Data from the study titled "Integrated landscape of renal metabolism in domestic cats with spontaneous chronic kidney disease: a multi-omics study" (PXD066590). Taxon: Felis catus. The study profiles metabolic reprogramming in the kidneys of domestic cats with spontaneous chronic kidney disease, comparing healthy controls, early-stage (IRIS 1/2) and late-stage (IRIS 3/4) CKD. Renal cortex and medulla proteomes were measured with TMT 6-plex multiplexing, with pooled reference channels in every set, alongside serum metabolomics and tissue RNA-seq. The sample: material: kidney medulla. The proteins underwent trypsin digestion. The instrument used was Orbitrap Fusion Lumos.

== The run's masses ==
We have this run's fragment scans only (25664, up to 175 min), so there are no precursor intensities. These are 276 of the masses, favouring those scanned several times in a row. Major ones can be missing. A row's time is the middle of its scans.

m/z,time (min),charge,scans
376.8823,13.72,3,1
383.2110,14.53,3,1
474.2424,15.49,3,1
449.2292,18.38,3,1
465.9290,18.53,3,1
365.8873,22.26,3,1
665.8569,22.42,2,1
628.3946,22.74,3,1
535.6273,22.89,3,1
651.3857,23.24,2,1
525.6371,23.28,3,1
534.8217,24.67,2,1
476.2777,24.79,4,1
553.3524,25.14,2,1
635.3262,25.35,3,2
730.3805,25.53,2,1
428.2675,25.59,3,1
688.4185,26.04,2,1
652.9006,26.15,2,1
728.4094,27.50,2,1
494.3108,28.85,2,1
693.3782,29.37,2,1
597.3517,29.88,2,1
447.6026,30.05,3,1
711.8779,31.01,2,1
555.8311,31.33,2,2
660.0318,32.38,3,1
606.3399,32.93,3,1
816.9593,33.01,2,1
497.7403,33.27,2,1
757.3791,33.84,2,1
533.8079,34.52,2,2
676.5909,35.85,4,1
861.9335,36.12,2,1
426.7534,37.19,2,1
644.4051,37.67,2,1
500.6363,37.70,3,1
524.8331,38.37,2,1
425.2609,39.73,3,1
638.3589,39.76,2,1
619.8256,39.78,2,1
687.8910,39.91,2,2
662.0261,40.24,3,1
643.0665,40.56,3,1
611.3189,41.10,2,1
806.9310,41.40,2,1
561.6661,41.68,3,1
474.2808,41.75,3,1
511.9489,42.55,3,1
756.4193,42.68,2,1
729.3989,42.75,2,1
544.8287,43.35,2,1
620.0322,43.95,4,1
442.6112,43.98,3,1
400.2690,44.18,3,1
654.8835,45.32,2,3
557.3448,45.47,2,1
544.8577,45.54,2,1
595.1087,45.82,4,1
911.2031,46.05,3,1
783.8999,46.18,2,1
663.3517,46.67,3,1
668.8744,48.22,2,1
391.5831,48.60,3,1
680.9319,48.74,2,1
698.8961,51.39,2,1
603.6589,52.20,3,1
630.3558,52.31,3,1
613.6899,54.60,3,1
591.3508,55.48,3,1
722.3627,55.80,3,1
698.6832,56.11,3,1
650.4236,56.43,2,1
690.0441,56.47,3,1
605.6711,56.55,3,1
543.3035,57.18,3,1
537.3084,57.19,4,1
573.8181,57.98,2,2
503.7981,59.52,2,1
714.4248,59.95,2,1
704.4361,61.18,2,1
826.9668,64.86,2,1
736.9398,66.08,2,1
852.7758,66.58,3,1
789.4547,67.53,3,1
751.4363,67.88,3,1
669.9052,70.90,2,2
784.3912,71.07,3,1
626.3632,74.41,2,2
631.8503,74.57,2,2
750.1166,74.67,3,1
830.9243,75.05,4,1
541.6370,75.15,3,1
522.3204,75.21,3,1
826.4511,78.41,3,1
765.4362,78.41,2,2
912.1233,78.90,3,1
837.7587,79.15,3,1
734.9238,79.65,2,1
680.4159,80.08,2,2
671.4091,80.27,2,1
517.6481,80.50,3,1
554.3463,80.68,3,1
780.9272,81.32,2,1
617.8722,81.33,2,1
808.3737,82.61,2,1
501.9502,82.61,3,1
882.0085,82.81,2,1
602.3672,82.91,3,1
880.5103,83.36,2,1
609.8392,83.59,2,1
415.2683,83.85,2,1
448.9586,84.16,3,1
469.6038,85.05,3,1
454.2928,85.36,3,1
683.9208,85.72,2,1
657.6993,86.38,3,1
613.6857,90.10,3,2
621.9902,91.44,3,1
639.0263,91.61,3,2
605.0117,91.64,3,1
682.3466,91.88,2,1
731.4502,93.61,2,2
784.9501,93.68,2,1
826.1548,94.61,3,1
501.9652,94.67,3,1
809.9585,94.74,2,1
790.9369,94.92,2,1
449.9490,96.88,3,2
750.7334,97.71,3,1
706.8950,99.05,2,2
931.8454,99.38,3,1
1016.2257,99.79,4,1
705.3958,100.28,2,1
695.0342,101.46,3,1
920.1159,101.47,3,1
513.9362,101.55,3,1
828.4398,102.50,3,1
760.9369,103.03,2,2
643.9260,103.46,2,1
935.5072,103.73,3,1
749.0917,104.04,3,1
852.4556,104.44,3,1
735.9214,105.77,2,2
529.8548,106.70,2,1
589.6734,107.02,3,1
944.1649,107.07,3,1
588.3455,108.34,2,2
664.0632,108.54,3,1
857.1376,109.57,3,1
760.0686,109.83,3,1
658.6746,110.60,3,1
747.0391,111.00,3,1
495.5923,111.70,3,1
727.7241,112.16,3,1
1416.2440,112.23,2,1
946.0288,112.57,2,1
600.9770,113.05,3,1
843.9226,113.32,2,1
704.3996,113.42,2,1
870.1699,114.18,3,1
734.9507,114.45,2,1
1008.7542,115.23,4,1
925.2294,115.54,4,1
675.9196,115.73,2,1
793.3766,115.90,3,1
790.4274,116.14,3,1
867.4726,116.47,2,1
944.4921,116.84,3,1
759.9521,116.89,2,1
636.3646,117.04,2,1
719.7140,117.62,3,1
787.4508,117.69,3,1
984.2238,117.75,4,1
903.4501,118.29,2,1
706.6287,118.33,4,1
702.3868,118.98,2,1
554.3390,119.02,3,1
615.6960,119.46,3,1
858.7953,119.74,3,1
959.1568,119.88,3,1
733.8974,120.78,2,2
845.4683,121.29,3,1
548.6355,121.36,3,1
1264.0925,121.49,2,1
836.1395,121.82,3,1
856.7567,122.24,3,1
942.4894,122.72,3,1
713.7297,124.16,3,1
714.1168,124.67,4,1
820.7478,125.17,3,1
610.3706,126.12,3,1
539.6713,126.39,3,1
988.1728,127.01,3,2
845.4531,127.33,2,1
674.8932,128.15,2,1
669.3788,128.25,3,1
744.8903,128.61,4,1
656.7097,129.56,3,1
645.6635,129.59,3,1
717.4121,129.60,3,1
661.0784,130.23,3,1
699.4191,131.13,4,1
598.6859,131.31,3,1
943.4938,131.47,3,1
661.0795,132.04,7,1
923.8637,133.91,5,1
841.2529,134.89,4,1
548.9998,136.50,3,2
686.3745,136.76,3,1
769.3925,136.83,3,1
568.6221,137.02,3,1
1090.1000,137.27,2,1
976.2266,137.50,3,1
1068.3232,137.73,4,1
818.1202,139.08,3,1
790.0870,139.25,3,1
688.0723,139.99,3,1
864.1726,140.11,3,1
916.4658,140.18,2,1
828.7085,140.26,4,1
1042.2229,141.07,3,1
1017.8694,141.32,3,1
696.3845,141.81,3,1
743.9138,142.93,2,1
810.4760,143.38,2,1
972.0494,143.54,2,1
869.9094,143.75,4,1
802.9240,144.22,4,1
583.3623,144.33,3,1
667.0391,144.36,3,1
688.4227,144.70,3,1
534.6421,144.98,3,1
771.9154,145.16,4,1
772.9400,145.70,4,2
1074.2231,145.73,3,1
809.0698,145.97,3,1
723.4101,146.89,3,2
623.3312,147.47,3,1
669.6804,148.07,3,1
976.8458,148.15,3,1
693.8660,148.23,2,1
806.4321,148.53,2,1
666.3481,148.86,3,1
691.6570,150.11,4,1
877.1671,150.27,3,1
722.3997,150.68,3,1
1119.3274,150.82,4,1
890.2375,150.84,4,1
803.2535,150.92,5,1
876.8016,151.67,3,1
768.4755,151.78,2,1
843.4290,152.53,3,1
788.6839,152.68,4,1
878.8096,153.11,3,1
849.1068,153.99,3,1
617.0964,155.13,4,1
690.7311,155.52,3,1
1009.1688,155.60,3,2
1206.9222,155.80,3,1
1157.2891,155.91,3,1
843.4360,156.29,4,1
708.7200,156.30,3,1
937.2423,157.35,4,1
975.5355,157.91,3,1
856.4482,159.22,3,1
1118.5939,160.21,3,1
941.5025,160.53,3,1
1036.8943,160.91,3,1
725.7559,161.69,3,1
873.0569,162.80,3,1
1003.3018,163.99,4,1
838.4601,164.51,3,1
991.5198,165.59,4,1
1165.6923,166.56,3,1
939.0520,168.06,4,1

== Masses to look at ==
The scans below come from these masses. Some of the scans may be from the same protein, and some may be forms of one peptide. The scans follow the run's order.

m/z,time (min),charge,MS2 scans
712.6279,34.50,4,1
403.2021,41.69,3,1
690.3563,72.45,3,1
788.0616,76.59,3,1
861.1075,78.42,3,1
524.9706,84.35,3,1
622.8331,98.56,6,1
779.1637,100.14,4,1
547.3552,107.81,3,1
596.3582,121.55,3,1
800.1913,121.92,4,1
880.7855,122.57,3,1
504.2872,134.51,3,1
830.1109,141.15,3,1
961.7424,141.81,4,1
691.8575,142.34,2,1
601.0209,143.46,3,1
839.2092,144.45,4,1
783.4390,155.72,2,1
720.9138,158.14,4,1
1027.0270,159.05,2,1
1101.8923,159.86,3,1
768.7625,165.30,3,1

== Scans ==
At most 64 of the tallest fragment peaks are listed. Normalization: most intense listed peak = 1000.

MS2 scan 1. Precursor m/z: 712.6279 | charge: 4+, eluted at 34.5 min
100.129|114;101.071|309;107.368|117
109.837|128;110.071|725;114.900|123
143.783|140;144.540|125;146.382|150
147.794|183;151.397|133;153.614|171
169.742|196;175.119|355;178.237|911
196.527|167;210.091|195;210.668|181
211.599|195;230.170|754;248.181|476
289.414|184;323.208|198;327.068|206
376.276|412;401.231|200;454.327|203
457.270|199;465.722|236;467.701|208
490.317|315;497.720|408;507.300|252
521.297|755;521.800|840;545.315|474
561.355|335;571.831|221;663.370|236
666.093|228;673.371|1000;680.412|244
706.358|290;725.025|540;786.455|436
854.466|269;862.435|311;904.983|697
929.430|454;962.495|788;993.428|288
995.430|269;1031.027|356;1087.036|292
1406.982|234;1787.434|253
Ion assignments:
- y(1), 376.276
- y(2), 490.317
- y(3), 561.355
- y(11)^2, 854.466
- y(12)^2, 904.983
- y(13)^2, 962.495
- y(14)^2, 1031.027
- b(3), 545.315
- b(4), 673.371
- b(5), 786.455
- b(15)^2, 1087.036
- b(15)^3, 725.025
- Imm-Q, 101.071
- Imm-H, 110.071
- tag ion, 230.170
Peptide: (tmt)-DTVQIHDTTGK(tmt)DC(cam)QDIANK(tmt) isolated at M+1 [secure, 99%]
Protein: Fibrinogen C-terminal domain-containing protein (FGG, A0ABI7Z2I8)

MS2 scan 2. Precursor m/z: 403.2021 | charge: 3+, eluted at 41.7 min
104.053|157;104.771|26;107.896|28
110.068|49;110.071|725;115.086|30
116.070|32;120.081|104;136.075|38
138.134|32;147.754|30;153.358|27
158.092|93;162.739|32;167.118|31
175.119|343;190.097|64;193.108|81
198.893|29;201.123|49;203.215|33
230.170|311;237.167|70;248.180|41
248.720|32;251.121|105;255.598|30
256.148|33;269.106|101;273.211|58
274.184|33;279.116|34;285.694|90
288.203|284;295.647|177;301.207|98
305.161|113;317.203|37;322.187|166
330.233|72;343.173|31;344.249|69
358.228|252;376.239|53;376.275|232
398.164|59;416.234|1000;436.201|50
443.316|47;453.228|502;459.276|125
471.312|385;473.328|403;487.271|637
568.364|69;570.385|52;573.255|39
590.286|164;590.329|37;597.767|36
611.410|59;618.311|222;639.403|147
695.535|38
Ion assignments:
- y(1), 175.119
- y(2), 322.187
- y(3), 453.228
- y(4), 590.286
- y(4)^2, 295.647
- b(1), 301.207
- b(2), 416.234
- b(3), 487.271
- b(4), 618.311
- y(1)-17, 158.092
- y(2)-17, 305.161
- y(3)-17, 436.201
- y(4)-17, 573.255
- a(1), 273.211
- a(3), 459.276
- internal-MF-28, 251.121
- internal-MH, 269.106
- internal-MF, 279.116
- Imm-M, 104.053
- Imm-H, 110.071
- Imm-F, 120.081
- tag ion, 230.170
Peptide: (tmt)-ADAMHMFR [secure, 99%]
Protein: Sodium/mannose cotransporter SLC5A10 (SPNS2, A0ABI7Y037)

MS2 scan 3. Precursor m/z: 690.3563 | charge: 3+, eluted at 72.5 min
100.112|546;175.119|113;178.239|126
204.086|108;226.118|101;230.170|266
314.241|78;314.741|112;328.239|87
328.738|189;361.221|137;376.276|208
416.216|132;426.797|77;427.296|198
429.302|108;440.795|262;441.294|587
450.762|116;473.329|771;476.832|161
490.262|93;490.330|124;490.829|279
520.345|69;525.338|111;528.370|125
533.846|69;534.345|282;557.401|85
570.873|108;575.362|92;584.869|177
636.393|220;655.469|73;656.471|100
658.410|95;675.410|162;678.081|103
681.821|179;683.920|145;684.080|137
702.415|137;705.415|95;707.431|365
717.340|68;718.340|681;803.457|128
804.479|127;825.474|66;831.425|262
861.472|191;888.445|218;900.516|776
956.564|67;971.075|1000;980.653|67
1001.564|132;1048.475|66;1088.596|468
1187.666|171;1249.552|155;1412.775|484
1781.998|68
Ion assignments:
- y(1), 376.276
- y(2), 473.329
- y(3), 636.393
- y(4), 707.431
- b(5), 718.340
- b(6), 831.425
- b(7), 888.445
- b(8), 1048.475
- b(10), 1249.552
- a(3), 490.262
- tag ion, 230.170
Peptide: (tmt)-AC(cam)GAEIGC(cam)SNIAYPK(tmt) [secure, 99%]
Protein: Sodium/mannose cotransporter SLC5A10 (SPNS2, A0ABI7Y037)

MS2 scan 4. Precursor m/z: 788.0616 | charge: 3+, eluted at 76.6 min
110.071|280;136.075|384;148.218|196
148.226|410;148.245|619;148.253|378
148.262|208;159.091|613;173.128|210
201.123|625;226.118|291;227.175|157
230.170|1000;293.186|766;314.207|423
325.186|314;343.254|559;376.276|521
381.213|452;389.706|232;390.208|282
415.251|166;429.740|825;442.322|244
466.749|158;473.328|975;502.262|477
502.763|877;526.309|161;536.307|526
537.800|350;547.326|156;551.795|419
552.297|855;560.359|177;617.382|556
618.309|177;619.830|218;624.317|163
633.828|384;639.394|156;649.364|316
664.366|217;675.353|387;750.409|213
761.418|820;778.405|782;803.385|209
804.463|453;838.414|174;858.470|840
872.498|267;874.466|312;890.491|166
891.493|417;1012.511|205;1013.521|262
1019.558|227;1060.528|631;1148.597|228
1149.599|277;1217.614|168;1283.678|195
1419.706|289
Ion assignments:
- y(1), 376.276
- y(2), 536.307
- y(3), 664.366
- y(4), 761.418
- y(4)^2, 381.213
- y(5), 858.470
- y(5)^2, 429.740
- b(1), 343.254
- b(2), 442.322
- b(6), 874.466
- b(8), 1060.528
- y(7)-17, 1012.511
- Imm-W, 159.091
- tag ion, 230.170
Peptide: (tmt)-LVC(cam)TGNGEWSGNPPQC(cam)K(tmt) [secure, 99%]
Protein: Membrane cofactor protein (LOC102899273, A0ABI7W837)

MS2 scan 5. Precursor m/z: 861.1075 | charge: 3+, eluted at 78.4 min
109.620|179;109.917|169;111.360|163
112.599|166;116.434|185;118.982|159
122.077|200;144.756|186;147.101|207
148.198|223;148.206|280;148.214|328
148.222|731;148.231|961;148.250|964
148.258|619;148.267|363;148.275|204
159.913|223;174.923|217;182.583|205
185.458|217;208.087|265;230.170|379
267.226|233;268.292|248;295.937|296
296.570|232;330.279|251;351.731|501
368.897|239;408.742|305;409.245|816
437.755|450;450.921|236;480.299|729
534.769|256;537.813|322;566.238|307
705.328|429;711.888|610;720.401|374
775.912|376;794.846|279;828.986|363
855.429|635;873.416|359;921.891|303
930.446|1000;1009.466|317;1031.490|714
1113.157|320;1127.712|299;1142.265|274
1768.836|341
Ion assignments:
- y(6), 705.328
- y(8), 873.416
- y(9), 930.446
- y(10), 1031.490
- b(2)^2, 351.731
- b(3)^2, 409.245
- b(4)^2, 437.755
- b(6)^2, 537.813
- b(9)^2, 711.888
- b(10)^2, 775.912
- p-17^3, 855.429
- tag ion, 230.170
Peptide: (tmt)-K(tmt)DDGISFSNQTGPAWAGSER [probable, 90%]
Protein: Eukaryotic translation initiation factor 2 subunit 2 (EIF2S2, A0ABI8A9Q1)

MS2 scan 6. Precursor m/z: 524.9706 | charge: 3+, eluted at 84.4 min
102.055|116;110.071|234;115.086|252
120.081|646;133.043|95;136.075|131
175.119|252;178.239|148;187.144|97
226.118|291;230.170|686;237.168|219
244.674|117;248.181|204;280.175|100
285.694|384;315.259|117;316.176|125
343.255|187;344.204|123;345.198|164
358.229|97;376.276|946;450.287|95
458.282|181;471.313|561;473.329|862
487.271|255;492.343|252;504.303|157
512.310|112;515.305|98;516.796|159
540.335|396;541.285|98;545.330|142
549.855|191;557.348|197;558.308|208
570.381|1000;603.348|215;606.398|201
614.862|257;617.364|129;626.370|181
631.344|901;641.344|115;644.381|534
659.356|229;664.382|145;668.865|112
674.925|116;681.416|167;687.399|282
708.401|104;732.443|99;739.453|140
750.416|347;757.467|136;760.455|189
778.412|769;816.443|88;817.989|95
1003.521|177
Ion assignments:
- y(1), 376.276
- y(2), 473.329
- y(2)^2, 237.168
- y(3), 570.381
- y(3)^2, 285.694
- b(1), 343.255
- b(2), 471.313
- b(3), 631.344
- b(4), 778.412
- b(6), 1003.521
- y(4)-17, 681.416
- a(1), 315.259
- a(3), 603.348
- a(4), 750.416
- internal-PQ, 226.118
- Imm-F, 120.081
- Imm-C(cam), 133.043
- tag ion, 230.170
Peptide: (tmt)-LQC(cam)FPQPPK(tmt) [secure, 99%]
Protein: Cytochrome P450 family 4 subfamily F member 3 (CYP4F3, A0ABI8AG90)

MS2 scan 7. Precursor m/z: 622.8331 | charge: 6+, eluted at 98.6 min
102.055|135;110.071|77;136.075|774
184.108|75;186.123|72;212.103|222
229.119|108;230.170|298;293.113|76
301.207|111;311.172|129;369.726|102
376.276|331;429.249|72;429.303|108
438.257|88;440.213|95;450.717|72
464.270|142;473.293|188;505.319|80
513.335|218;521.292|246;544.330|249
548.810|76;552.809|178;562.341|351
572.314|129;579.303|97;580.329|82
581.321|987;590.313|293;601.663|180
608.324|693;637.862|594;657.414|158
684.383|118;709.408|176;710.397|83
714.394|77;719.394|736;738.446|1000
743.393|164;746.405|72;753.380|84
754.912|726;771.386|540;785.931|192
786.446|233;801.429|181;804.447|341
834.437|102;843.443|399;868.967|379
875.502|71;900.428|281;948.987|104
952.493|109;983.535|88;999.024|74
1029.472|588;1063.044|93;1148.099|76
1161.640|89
Ion assignments:
- y(1), 376.276
- y(2), 513.335
- y(4), 738.446
- y(4)^2, 369.726
- y(5), 875.502
- y(5)^2, 438.257
- y(7)^2, 552.809
- y(8), 1161.640
- y(8)^2, 581.321
- y(9)^2, 637.862
- y(10)^2, 719.394
- y(11)^2, 754.912
- y(12)^2, 804.447
- y(13)^2, 868.967
- b(1), 301.207
- b(2), 464.270
- b(3), 521.292
- b(4), 608.324
- b(5), 771.386
- b(6), 900.428
- b(7), 1029.472
- b(10)^2, 785.931
- b(11)^2, 843.443
- b(13)^2, 948.987
- b(15)^2, 1063.044
- b(17)^2, 1148.099
- y(8)-18^2, 572.314
- y(11)-17^2, 746.405
- b(4)-18, 590.313
- b(5)-18, 753.380
- b(11)-18^2, 834.437
- a(4), 580.329
- a(5), 743.393
- internal-PN-28, 184.108
- internal-PN, 212.103
- internal-VE, 229.119
- internal-YE, 293.113
- internal-PNV, 311.172
- internal-AK(tmt), 429.303
- internal-PNVE, 440.213
- internal-K(tmt)D, 473.293
- internal-AK(tmt)D, 544.330
- internal-LAK(tmt)D, 657.414
- internal-K(tmt)DPN, 684.383
- Imm-E, 102.055
- Imm-H, 110.071
- Imm-Y, 136.075
- tag ion, 230.170
Peptide: (tmt)-AYGSYEELAK(tmt)DPNVEVAYIGTQHPQHK(tmt) [secure, 99%]
Protein: Trans-1,2-dihydrobenzene-1,2-diol dehydrogenase (BAX, A0ABI7Y8B6)

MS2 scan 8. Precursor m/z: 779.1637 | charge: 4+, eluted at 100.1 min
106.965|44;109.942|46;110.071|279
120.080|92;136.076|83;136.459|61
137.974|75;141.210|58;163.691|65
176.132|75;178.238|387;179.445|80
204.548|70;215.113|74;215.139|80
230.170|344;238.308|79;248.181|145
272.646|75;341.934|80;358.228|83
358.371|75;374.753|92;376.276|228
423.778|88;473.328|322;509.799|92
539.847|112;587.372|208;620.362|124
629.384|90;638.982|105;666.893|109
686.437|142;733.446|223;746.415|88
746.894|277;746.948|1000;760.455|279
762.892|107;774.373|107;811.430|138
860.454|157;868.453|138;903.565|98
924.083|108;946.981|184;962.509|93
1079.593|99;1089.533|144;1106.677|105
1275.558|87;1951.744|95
Ion assignments:
- y(1), 376.276
- y(2), 473.328
- y(3), 587.372
- y(4), 686.437
- b(5), 1106.677
- b(7)^2, 666.893
- b(8)^2, 746.894
- b(9)^2, 811.430
- b(10)^2, 868.453
- b(14)^2, 1089.533
- Imm-H, 110.071
- Imm-F, 120.080
- tag ion, 230.170
Peptide: (tmt)-K(tmt)FVLC(cam)PEC(cam)ENPETDLHVNPK(tmt) [secure, 99%]
Protein: Eukaryotic translation initiation factor 5 (EIF5, A0ABI7X9P6)

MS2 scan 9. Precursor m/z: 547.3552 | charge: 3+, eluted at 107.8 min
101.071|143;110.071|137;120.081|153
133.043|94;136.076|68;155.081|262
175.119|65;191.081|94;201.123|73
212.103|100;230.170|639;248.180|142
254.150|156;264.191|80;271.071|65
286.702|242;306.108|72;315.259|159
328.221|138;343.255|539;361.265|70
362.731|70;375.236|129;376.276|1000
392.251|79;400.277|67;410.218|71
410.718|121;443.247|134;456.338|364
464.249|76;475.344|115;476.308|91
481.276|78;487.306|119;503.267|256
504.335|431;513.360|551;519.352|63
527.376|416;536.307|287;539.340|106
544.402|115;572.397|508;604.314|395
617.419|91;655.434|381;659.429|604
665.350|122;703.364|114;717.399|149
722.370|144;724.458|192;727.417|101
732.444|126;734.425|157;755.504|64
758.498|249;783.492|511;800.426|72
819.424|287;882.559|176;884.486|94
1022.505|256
Ion assignments:
- y(1), 376.276
- y(2), 475.344
- y(3), 572.397
- y(3)^2, 286.702
- y(4), 659.429
- y(5), 758.498
- b(1), 343.255
- b(2), 456.338
- b(3), 527.376
- b(4), 655.434
- b(5), 783.492
- b(6), 882.559
- a(1), 315.259
- Imm-Q, 101.071
- tag ion, 230.170
Peptide: (tmt)-LLAQQVVSPVK(tmt) [secure, 99%]
Protein: Malonyl-CoA:ACP transacylase (MAT) domain-containing protein (MCAT, A0ABI7ZQP1)

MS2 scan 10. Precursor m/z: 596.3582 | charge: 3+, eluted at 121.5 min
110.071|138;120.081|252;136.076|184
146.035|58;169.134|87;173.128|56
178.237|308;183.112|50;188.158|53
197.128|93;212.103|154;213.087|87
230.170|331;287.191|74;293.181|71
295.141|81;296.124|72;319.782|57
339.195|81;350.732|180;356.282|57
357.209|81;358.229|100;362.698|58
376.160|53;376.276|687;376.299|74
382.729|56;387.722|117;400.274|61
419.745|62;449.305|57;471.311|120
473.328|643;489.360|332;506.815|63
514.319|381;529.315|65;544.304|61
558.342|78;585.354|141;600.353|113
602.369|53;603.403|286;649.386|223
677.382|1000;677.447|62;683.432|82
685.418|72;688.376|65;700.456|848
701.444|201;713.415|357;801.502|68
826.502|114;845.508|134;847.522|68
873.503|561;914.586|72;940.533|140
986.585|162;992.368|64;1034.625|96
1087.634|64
Ion assignments:
- y(1), 376.276
- y(2), 473.328
- y(4), 700.456
- y(4)^2, 350.732
- y(5), 847.522
- b(1), 358.229
- b(2), 471.311
- b(3), 585.354
- b(4), 713.415
- b(5), 826.502
- b(6), 940.533
- y(4)-17, 683.432
- y(7)-17^2, 529.315
- a(4), 685.418
- internal-NFN, 376.160
- Imm-F, 120.081
- tag ion, 230.170
Peptide: (tmt)-QLNQINFNLPK(tmt) [secure, 99%]
Protein: RAB11 family interacting protein 1 (RAB11FIP1, A0ABI7XWJ8)

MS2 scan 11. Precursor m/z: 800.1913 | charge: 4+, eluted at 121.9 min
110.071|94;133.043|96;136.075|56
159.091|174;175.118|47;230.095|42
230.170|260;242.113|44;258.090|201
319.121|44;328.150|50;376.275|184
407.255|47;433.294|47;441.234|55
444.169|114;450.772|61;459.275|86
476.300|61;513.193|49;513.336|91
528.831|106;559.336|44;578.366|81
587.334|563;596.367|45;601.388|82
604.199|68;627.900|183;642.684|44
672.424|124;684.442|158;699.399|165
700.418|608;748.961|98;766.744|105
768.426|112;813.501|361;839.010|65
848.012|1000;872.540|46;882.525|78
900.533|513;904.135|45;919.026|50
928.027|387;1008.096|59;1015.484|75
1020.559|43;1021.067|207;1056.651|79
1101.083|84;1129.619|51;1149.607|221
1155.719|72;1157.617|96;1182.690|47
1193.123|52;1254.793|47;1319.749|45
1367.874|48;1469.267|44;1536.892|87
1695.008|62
Ion assignments:
- y(1), 376.275
- y(2), 513.336
- y(4), 699.399
- y(5), 1056.651
- y(5)^2, 528.831
- y(6), 1155.719
- y(6)^2, 578.366
- y(7), 1254.793
- y(7)^2, 627.900
- y(8), 1367.874
- y(8)^2, 684.442
- y(9)^2, 748.961
- y(11), 1695.008
- y(11)^2, 848.012
- y(12)^2, 928.027
- y(13)^2, 1021.067
- y(14)^2, 1101.083
- y(15)^2, 1149.607
- y(15)^3, 766.744
- y(16)^2, 1193.123
- b(3), 459.275
- b(4), 587.334
- b(5), 700.418
- b(6), 813.501
- b(7), 900.533
- b(9), 1157.617
- y(11)-18^2, 839.010
- y(12)-18^2, 919.026
- b(7)-18, 882.525
- a(4), 559.336
- a(5), 672.424
- a(7), 872.540
- a(9), 1129.619
- internal-PC(cam)-28, 230.095
- internal-PC(cam), 258.090
- internal-PTE, 328.150
- internal-PTEL, 441.234
- internal-PC(cam)W, 444.169
- internal-PC(cam)WC(cam), 604.199
- Imm-H, 110.071
- Imm-C(cam), 133.043
- Imm-W, 159.091
- tag ion, 230.170
Peptide: (tmt)-GTAQILSPC(cam)WC(cam)PTELVVK(tmt)GEHK(tmt) [secure, 99%]
Protein: Trans-1,2-dihydrobenzene-1,2-diol dehydrogenase (BAX, A0ABI7Y8B6)

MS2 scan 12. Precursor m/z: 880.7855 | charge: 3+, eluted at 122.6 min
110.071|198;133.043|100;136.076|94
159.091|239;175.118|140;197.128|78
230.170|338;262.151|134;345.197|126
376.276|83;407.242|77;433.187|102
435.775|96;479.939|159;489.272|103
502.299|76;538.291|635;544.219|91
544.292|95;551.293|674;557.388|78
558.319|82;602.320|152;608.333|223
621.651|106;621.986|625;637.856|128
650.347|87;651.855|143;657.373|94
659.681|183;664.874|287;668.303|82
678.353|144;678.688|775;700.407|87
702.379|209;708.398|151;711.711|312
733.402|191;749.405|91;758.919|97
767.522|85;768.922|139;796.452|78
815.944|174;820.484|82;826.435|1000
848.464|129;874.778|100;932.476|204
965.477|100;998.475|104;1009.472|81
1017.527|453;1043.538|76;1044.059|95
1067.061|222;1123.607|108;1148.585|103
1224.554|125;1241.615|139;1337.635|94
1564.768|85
Ion assignments:
- y(1), 175.118
- y(2), 262.151
- y(5), 668.303
- y(8), 1009.472
- y(10), 1224.554
- y(11), 1337.635
- y(13), 1564.768
- b(1), 345.197
- b(3), 544.292
- b(4), 657.373
- b(5)^2, 407.242
- b(7)^2, 538.291
- b(8)^2, 602.320
- b(9)^2, 651.855
- b(10)^2, 708.398
- b(11)^2, 758.919
- b(12)^2, 815.944
- b(16)^2, 1043.538
- b(5)-17, 796.452
- p-17^3, 874.778
- Imm-Y, 136.076
- tag ion, 230.170
Peptide: (tmt)-DQAIRFDQVITNLNNNYESR isolated at M+1 [secure, 99%]
Protein: Adiponectin A (ADIA, A0A3B0IPC1)

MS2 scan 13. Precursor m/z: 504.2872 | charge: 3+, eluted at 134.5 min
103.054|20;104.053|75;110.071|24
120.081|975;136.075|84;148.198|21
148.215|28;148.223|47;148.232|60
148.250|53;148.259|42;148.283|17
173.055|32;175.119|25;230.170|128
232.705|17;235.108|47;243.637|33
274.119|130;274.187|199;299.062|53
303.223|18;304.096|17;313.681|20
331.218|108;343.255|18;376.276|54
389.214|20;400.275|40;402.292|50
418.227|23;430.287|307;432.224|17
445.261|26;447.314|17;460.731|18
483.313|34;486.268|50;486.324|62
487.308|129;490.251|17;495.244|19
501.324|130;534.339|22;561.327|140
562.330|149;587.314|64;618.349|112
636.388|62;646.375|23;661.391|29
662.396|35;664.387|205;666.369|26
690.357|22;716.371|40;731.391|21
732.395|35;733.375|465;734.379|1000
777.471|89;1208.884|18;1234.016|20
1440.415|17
Ion assignments:
- y(1), 175.119
- y(2), 274.187
- y(3), 389.214
- y(4), 486.268
- y(4)^2, 243.637
- y(5), 587.314
- y(6), 734.379
- b(2), 400.275
- b(3), 501.324
- b(4), 664.387
- b(5), 777.471
- y(6)-18, 716.371
- b(3)-18, 483.313
- b(4)-18, 646.375
- a(4), 636.388
- Imm-F, 120.081
- Imm-Y, 136.075
- tag ion, 230.170
Peptide: (tmt)-GLTYLFTPDVR [secure, 99%]
Protein: Transporter (SLC6A18, A0ABI7VSZ6)

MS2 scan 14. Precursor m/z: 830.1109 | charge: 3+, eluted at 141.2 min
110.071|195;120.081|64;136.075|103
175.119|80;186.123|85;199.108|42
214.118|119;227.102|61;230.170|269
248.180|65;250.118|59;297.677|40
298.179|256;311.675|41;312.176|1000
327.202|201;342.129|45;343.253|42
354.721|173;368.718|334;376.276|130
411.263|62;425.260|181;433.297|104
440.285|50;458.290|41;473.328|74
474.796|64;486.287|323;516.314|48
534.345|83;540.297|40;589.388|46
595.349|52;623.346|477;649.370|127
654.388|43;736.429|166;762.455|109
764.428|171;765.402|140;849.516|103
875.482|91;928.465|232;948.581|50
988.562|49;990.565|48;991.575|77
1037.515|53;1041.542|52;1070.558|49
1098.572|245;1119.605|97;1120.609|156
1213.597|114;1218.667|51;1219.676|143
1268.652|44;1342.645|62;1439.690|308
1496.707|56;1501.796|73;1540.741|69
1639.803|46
Ion assignments:
- y(1), 175.119
- y(6), 765.402
- y(7), 928.465
- y(8), 1041.542
- y(9), 1098.572
- y(10), 1213.597
- y(11), 1342.645
- y(12), 1439.690
- y(13), 1540.741
- y(14), 1639.803
- b(3), 486.287
- b(4), 623.346
- b(4)^2, 312.176
- b(5), 736.429
- b(5)^2, 368.718
- b(6), 849.516
- b(6)^2, 425.260
- b(7), 948.581
- b(7)^2, 474.796
- b(8)-18^2, 516.314
- a(3), 458.290
- a(4), 595.349
- internal-TP, 199.108
- internal-PE, 227.102
- internal-PED, 342.129
- internal-IVTP, 411.263
- Imm-H, 110.071
- Imm-F, 120.081
- Imm-Y, 136.075
- tag ion, 230.170
Peptide: (tmt)-QGAHIIVTPEDGIYGWVFTR [secure, 99%]
Protein: a variant or close relative of Pantetheinase (VNN1, A0ABI7XA64)

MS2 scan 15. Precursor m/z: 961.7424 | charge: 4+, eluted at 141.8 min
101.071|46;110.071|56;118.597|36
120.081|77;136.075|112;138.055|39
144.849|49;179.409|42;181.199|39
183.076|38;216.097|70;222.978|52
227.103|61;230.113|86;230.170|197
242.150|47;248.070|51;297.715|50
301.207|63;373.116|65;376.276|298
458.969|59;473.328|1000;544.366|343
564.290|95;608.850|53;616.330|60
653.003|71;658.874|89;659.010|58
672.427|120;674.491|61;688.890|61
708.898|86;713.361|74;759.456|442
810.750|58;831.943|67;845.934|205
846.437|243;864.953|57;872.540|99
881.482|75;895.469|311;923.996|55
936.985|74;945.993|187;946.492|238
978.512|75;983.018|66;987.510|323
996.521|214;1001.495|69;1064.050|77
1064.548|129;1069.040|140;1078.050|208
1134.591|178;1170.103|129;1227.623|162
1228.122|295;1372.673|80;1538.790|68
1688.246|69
Ion assignments:
- y(1), 376.276
- y(2), 473.328
- y(3), 544.366
- y(4), 672.427
- y(5), 759.456
- y(6), 872.540
- b(1), 301.207
- b(3), 616.330
- b(8)^2, 708.898
- b(10)^2, 845.934
- b(11)^2, 895.469
- b(12)^2, 945.993
- b(13)^2, 996.521
- b(14)^2, 1078.050
- b(15)^2, 1134.591
- b(16)^2, 1170.103
- b(17)^2, 1227.623
- b(12)-18^2, 936.985
- b(13)-18^2, 987.510
- b(14)-18^2, 1069.040
- internal-TN, 216.097
- internal-TQ, 230.113
- internal-QL, 242.150
- Imm-Q, 101.071
- Imm-Y, 136.075
- tag ion, 230.170
- b(10)^2 isotope, 846.437
- b(12)^2 isotope, 946.492
- b(17)^2 isotope, 1228.122
Peptide: (tmt)-AWEVNK(tmt)ETNC(cam)VTTYLADC(cam)ETQLSQAPK(tmt) [secure, 99%]
Protein: fatty acid amide hydrolase (FAAH, A0ABI8A8D0)

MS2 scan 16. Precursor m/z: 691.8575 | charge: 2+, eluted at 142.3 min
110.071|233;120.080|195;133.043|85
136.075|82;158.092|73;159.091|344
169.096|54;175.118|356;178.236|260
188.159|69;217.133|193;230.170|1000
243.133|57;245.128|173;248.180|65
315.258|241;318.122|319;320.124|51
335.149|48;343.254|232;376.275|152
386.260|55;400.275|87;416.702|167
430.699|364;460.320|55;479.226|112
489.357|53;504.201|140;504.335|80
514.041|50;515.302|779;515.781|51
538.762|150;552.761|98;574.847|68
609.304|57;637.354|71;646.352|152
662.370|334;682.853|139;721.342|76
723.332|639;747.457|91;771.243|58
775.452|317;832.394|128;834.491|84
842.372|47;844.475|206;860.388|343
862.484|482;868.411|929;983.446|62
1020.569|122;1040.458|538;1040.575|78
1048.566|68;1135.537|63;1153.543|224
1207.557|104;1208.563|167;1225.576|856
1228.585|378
Ion assignments:
- y(1), 175.118
- y(2), 335.149
- y(5), 721.342
- y(6), 868.411
- y(7), 983.446
- y(8), 1040.458
- b(1), 343.254
- b(2), 400.275
- b(3), 515.302
- b(4), 662.370
- b(5), 775.452
- b(6), 862.484
- b(7), 1048.566
- y(1)-17, 158.092
- y(2)-17, 318.122
- y(3)-17, 504.201
- b(6)-18, 844.475
- a(1), 315.258
- a(5), 747.457
- a(6), 834.491
- a(7), 1020.569
- p-18^2, 682.853
- internal-GDF, 320.124
- Imm-F, 120.080
- Imm-C(cam), 133.043
- Imm-W, 159.091
- tag ion, 230.170
Peptide: (tmt)-IGDFLSWC(cam)R [secure, 99%]
Protein: ADP-ribosyl cyclase/cyclic ADP-ribose hydrolase (BST1, A0ABI7YJ19)

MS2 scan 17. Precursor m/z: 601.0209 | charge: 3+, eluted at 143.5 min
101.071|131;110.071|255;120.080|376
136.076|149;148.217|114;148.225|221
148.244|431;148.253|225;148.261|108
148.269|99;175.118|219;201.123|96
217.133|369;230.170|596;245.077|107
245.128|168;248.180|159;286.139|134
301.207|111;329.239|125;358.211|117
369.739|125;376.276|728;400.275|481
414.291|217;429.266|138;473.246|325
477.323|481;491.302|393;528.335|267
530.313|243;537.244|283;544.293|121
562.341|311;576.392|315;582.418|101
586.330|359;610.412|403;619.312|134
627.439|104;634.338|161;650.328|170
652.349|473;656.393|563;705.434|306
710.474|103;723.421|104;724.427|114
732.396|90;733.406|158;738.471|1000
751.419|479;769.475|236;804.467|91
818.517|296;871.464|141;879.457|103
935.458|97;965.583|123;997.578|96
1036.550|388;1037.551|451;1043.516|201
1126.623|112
Ion assignments:
- y(1), 376.276
- y(2), 491.302
- y(3), 562.341
- y(5), 804.467
- b(2), 429.266
- b(3), 528.335
- b(4), 656.393
- b(5), 769.475
- b(7), 997.578
- b(8), 1126.623
- Imm-Q, 101.071
- tag ion, 230.170
Peptide: (tmt)-QAVQILDELADK(tmt) [secure, 99%]
Protein: Endophilin-A2 (SH3GL1, A0ABI8AR65)

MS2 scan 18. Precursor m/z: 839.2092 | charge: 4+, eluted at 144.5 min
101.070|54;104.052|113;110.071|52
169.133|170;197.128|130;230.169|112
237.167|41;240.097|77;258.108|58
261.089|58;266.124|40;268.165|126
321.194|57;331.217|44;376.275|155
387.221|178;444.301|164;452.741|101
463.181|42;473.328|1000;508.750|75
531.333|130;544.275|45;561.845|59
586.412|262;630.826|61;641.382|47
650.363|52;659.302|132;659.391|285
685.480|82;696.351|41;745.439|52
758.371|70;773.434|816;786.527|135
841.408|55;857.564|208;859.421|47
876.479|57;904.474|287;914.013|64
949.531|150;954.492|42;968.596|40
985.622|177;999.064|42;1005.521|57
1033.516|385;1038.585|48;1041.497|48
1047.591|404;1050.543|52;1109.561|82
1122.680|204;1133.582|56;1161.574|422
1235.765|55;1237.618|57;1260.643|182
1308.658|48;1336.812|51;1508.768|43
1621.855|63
Ion assignments:
- y(1), 376.275
- y(2), 473.328
- y(2)^2, 237.167
- y(3), 586.412
- y(4), 685.480
- y(5), 786.527
- y(6), 857.564
- y(7), 985.622
- y(8), 1122.680
- y(8)^2, 561.845
- y(9), 1235.765
- y(10), 1336.812
- y(14)^2, 914.013
- y(15)^2, 949.531
- y(16)^2, 999.064
- y(17)^2, 1047.591
- b(1), 331.217
- b(2), 444.301
- b(3), 531.333
- b(4), 659.391
- b(5), 773.434
- b(6), 904.474
- b(7), 1033.516
- b(8), 1161.574
- b(9), 1260.643
- y(7)-17, 968.596
- y(17)-18^2, 1038.585
- b(4)-18, 641.382
- a(5), 745.439
- a(6), 876.479
- a(7), 1005.521
- a(8), 1133.582
- internal-VP-28, 169.133
- internal-VP, 197.128
- internal-EQ-18, 240.097
- internal-EQ, 258.108
- internal-ME, 261.089
- internal-HQ, 266.124
- internal-PVA, 268.165
- internal-AFED, 463.181
- internal-PVAFE, 544.275
- internal-PVAFED, 659.302
- Imm-Q, 101.070
- Imm-M, 104.052
- Imm-H, 110.071
- tag ion, 230.169
Peptide: (tmt)-TLSQNMEQVPVAFEDVTLHQATVLPK(tmt) [favoured, 75%]; another sequence or form [outside chance, 25%]

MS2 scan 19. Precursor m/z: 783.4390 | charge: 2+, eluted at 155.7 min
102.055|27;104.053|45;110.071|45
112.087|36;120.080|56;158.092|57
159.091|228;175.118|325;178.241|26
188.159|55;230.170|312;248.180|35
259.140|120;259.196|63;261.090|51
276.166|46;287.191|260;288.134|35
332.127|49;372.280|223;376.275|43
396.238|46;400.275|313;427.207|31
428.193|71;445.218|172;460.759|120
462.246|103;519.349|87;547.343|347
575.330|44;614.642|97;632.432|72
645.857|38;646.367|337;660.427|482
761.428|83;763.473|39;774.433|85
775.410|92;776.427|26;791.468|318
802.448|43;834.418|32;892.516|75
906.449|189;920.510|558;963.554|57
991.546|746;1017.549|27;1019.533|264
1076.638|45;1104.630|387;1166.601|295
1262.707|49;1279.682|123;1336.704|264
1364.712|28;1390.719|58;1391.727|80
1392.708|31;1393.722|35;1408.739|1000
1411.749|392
Ion assignments:
- y(1), 175.118
- y(2), 276.166
- y(3), 462.246
- y(4), 575.330
- y(5), 646.367
- y(6), 775.410
- y(7), 906.449
- y(8), 1019.533
- y(9), 1166.601
- y(10), 1279.682
- b(1), 287.191
- b(2), 400.275
- b(3), 547.343
- b(4), 660.427
- b(5), 791.468
- b(6), 920.510
- b(7), 991.546
- b(8), 1104.630
- y(1)-17, 158.092
- y(2)-17, 259.140
- y(3)-17, 445.218
- a(1), 259.196
- a(2), 372.280
- a(3), 519.349
- a(4), 632.432
- a(5), 763.473
- a(6), 892.516
- a(7), 963.554
- a(8), 1076.638
- p-18^2, 774.433
- internal-ME, 261.090
- internal-WT, 288.134
- internal-MEA, 332.127
- Imm-E, 102.055
- Imm-M, 104.053
- Imm-R-17, 112.087
- Imm-F, 120.080
- Imm-W, 159.091
- tag ion, 230.170
Peptide: (tmt)-GLFLMEAIWTR [secure, 99%]
Protein: Trans-1,2-dihydrobenzene-1,2-diol dehydrogenase (BAX, A0ABI7Y8B6)

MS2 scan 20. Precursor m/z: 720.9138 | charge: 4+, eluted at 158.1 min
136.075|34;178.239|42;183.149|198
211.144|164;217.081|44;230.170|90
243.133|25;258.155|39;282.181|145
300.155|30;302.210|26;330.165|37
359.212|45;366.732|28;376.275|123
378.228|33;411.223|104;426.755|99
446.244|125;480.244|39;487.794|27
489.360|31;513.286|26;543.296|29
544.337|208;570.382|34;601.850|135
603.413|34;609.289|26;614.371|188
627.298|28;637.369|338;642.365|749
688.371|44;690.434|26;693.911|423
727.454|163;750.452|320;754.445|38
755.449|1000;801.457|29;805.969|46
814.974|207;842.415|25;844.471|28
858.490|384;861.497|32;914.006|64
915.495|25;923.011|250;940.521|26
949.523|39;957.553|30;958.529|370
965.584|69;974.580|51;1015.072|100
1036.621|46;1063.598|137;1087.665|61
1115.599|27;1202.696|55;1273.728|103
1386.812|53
Ion assignments:
- y(1), 376.275
- y(3), 603.413
- y(3)^2, 302.210
- y(4)^2, 366.732
- y(5), 861.497
- y(6), 974.580
- y(6)^2, 487.794
- y(7), 1087.665
- y(7)^2, 544.337
- y(8), 1202.696
- y(8)^2, 601.850
- y(9), 1273.728
- y(9)^2, 637.369
- y(10), 1386.812
- y(10)^2, 693.911
- y(11)^2, 750.452
- y(12)^2, 814.974
- y(13)^2, 858.490
- y(14)^2, 923.011
- y(15)^2, 958.529
- y(16)^2, 1015.072
- y(17)^2, 1063.598
- b(1), 359.212
- b(2), 446.244
- b(3), 543.296
- b(4), 642.365
- b(5), 755.449
- b(7), 965.584
- b(8), 1036.621
- y(5)-17, 844.471
- y(6)-17, 957.553
- y(12)-18^2, 805.969
- y(14)-18^2, 914.006
- y(15)-18^2, 949.523
- a(4), 614.371
- a(5), 727.454
- internal-IP-28, 183.149
- internal-IP, 211.144
- internal-ES, 217.081
- internal-EL, 243.133
- internal-PLA, 282.181
- internal-LAD, 300.155
- internal-SEL, 330.165
- internal-PLAE, 411.223
- internal-PLAESE, 627.298
- tag ion, 230.170
Peptide: (tmt)-ESPVIPLAESELLADILEEARK(tmt) [secure, 99%]
Protein: Trans-1,2-dihydrobenzene-1,2-diol dehydrogenase (BAX, A0ABI7Y8B6)

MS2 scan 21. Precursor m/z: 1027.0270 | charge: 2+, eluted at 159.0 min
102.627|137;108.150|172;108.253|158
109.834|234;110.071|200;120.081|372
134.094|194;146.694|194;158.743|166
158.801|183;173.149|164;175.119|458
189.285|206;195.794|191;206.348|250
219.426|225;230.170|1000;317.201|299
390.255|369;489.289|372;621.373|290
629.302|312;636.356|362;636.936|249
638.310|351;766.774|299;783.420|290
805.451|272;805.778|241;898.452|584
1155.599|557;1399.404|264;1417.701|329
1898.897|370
Ion assignments:
- y(1), 175.119
- y(9), 1155.599
- y(11), 1417.701
- b(1), 317.201
- b(3), 489.289
- b(4), 636.356
- b(5), 783.420
- b(6), 898.452
- a(2), 390.255
- Imm-F, 120.081
- tag ion, 230.170
Peptide: (tmt)-STAFFDEFTFLELTR [probable, 90%]
Protein: Pantetheinase (VNN1, A0ABI7XA64)

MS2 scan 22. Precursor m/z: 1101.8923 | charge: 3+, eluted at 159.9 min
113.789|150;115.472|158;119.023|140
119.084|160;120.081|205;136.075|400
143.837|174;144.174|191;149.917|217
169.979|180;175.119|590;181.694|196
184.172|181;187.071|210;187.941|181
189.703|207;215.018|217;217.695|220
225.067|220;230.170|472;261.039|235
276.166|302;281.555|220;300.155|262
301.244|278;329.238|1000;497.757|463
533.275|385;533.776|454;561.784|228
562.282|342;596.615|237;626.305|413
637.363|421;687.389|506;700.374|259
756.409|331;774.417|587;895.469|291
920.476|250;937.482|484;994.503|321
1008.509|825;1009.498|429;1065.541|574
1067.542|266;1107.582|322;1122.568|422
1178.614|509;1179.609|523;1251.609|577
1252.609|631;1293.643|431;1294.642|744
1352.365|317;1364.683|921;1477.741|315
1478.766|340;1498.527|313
Ion assignments:
- y(1), 175.119
- y(2), 276.166
- y(5), 637.363
- y(8), 1008.509
- y(9), 1107.582
- y(10), 1178.614
- y(11), 1293.643
- b(1), 329.238
- b(5), 687.389
- b(6), 774.417
- b(7), 937.482
- b(8), 994.503
- b(9), 1065.541
- b(10), 1122.568
- b(11), 1251.609
- b(12), 1364.683
- b(6)-18, 756.409
- a(1), 301.244
- internal-GE, 187.071
- internal-GEL, 300.155
- Imm-F, 120.081
- Imm-Y, 136.075
- tag ion, 230.170
- y(10) isotope, 1179.609
- b(11) isotope, 1252.609
Peptide: (tmt)-VPSSSSYGAGELLDFSLADAVNQEFLTTR [secure, 99%]
Protein: Desmin (DES, A0ABI7XZW9)

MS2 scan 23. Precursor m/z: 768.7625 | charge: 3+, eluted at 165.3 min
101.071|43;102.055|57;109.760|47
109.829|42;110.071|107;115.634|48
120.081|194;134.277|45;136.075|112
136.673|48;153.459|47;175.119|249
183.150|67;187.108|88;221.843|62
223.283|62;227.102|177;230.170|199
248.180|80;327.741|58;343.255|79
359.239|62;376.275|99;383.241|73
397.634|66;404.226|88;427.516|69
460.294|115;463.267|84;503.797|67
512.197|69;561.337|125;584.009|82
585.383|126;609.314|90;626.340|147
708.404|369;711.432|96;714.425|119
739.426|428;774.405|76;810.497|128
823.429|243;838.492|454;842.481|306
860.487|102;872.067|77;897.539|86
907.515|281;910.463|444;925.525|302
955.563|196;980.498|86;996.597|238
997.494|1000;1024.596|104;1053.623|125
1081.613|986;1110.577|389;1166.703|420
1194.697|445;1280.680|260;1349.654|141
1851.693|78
Ion assignments:
- y(1), 175.119
- y(3), 359.239
- y(5), 561.337
- y(6), 708.404
- y(7), 823.429
- y(8), 910.463
- y(9), 997.494
- y(10), 1110.577
- y(12), 1280.680
- b(3), 383.241
- b(5), 626.340
- b(6), 739.426
- b(7), 838.492
- b(8), 925.525
- b(8)^2, 463.267
- b(9), 1024.596
- b(10), 1081.613
- b(11), 1194.697
- b(5)-17, 609.314
- b(8)-18, 907.515
- b(9)-18^2, 503.797
- a(6), 711.432
- a(7), 810.497
- a(9), 996.597
- a(10), 1053.623
- a(11), 1166.703
- internal-VS, 187.108
- Imm-F, 120.081
Peptide: (ac)-ALRWGIVSVGLISSDFTTALR [secure, 99%]
Protein: Trans-1,2-dihydrobenzene-1,2-diol dehydrogenase (BAX, A0ABI7Y8B6)

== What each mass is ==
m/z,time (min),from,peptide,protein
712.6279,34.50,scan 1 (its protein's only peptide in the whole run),(tmt)-DTVQIHDTTGK(tmt)DC(cam)QDIANK(tmt) isolated at M+1,FGG (rests on one peptide)
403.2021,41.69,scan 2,(tmt)-ADAMHMFR,SPNS2
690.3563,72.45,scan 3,(tmt)-AC(cam)GAEIGC(cam)SNIAYPK(tmt),SPNS2
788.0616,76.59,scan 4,(tmt)-LVC(cam)TGNGEWSGNPPQC(cam)K(tmt),Membrane cofactor protein (A0ABI7W837)
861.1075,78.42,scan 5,(tmt)-K(tmt)DDGISFSNQTGPAWAGSER,EIF2S2
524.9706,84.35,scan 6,(tmt)-LQC(cam)FPQPPK(tmt),CYP4F3
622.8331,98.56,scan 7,(tmt)-AYGSYEELAK(tmt)DPNVEVAYIGTQHPQHK(tmt),BAX
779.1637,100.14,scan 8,(tmt)-K(tmt)FVLC(cam)PEC(cam)ENPETDLHVNPK(tmt),EIF5
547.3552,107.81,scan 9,(tmt)-LLAQQVVSPVK(tmt),MCAT
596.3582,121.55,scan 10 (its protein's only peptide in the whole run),(tmt)-QLNQINFNLPK(tmt),RAB11FIP1 (rests on one peptide)
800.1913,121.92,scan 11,(tmt)-GTAQILSPC(cam)WC(cam)PTELVVK(tmt)GEHK(tmt),BAX
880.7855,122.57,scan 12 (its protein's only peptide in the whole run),(tmt)-DQAIRFDQVITNLNNNYESR isolated at M+1,ADIA (rests on one peptide)
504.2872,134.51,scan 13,(tmt)-GLTYLFTPDVR,SLC6A18
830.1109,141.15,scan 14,(tmt)-QGAHIIVTPEDGIYGWVFTR,a variant or close relative of VNN1
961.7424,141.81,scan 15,(tmt)-AWEVNK(tmt)ETNC(cam)VTTYLADC(cam)ETQLSQAPK(tmt),FAAH
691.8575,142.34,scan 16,(tmt)-IGDFLSWC(cam)R,BST1
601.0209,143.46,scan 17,(tmt)-QAVQILDELADK(tmt),SH3GL1
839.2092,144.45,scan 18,(tmt)-TLSQNMEQVPVAFEDVTLHQATVLPK(tmt) (uncertain),-
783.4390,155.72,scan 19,(tmt)-GLFLMEAIWTR,BAX
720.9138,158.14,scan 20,(tmt)-ESPVIPLAESELLADILEEARK(tmt),BAX
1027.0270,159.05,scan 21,(tmt)-STAFFDEFTFLELTR,VNN1
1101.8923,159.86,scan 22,(tmt)-VPSSSSYGAGELLDFSLADAVNQEFLTTR,DES
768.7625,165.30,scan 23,(ac)-ALRWGIVSVGLISSDFTTALR,BAX

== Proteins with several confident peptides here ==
- Scans 2 and 3: 2 peptides of Sodium/mannose cotransporter SLC5A10 (SPNS2, A0ABI7Y037). These scans cover residues 403-410 and 497-511 of its 752 residues.
- Scans 7, 11, 19, 20 and 23: 5 peptides of Trans-1,2-dihydrobenzene-1,2-diol dehydrogenase (BAX, A0ABI7Y8B6). These scans cover residues 2-22, 54-80, 117-127, 245-266 and 303-324 of its 335 residues.
- Scans 14 and 21: 2 peptides of Pantetheinase (VNN1, A0ABI7XA64) or of its close relatives.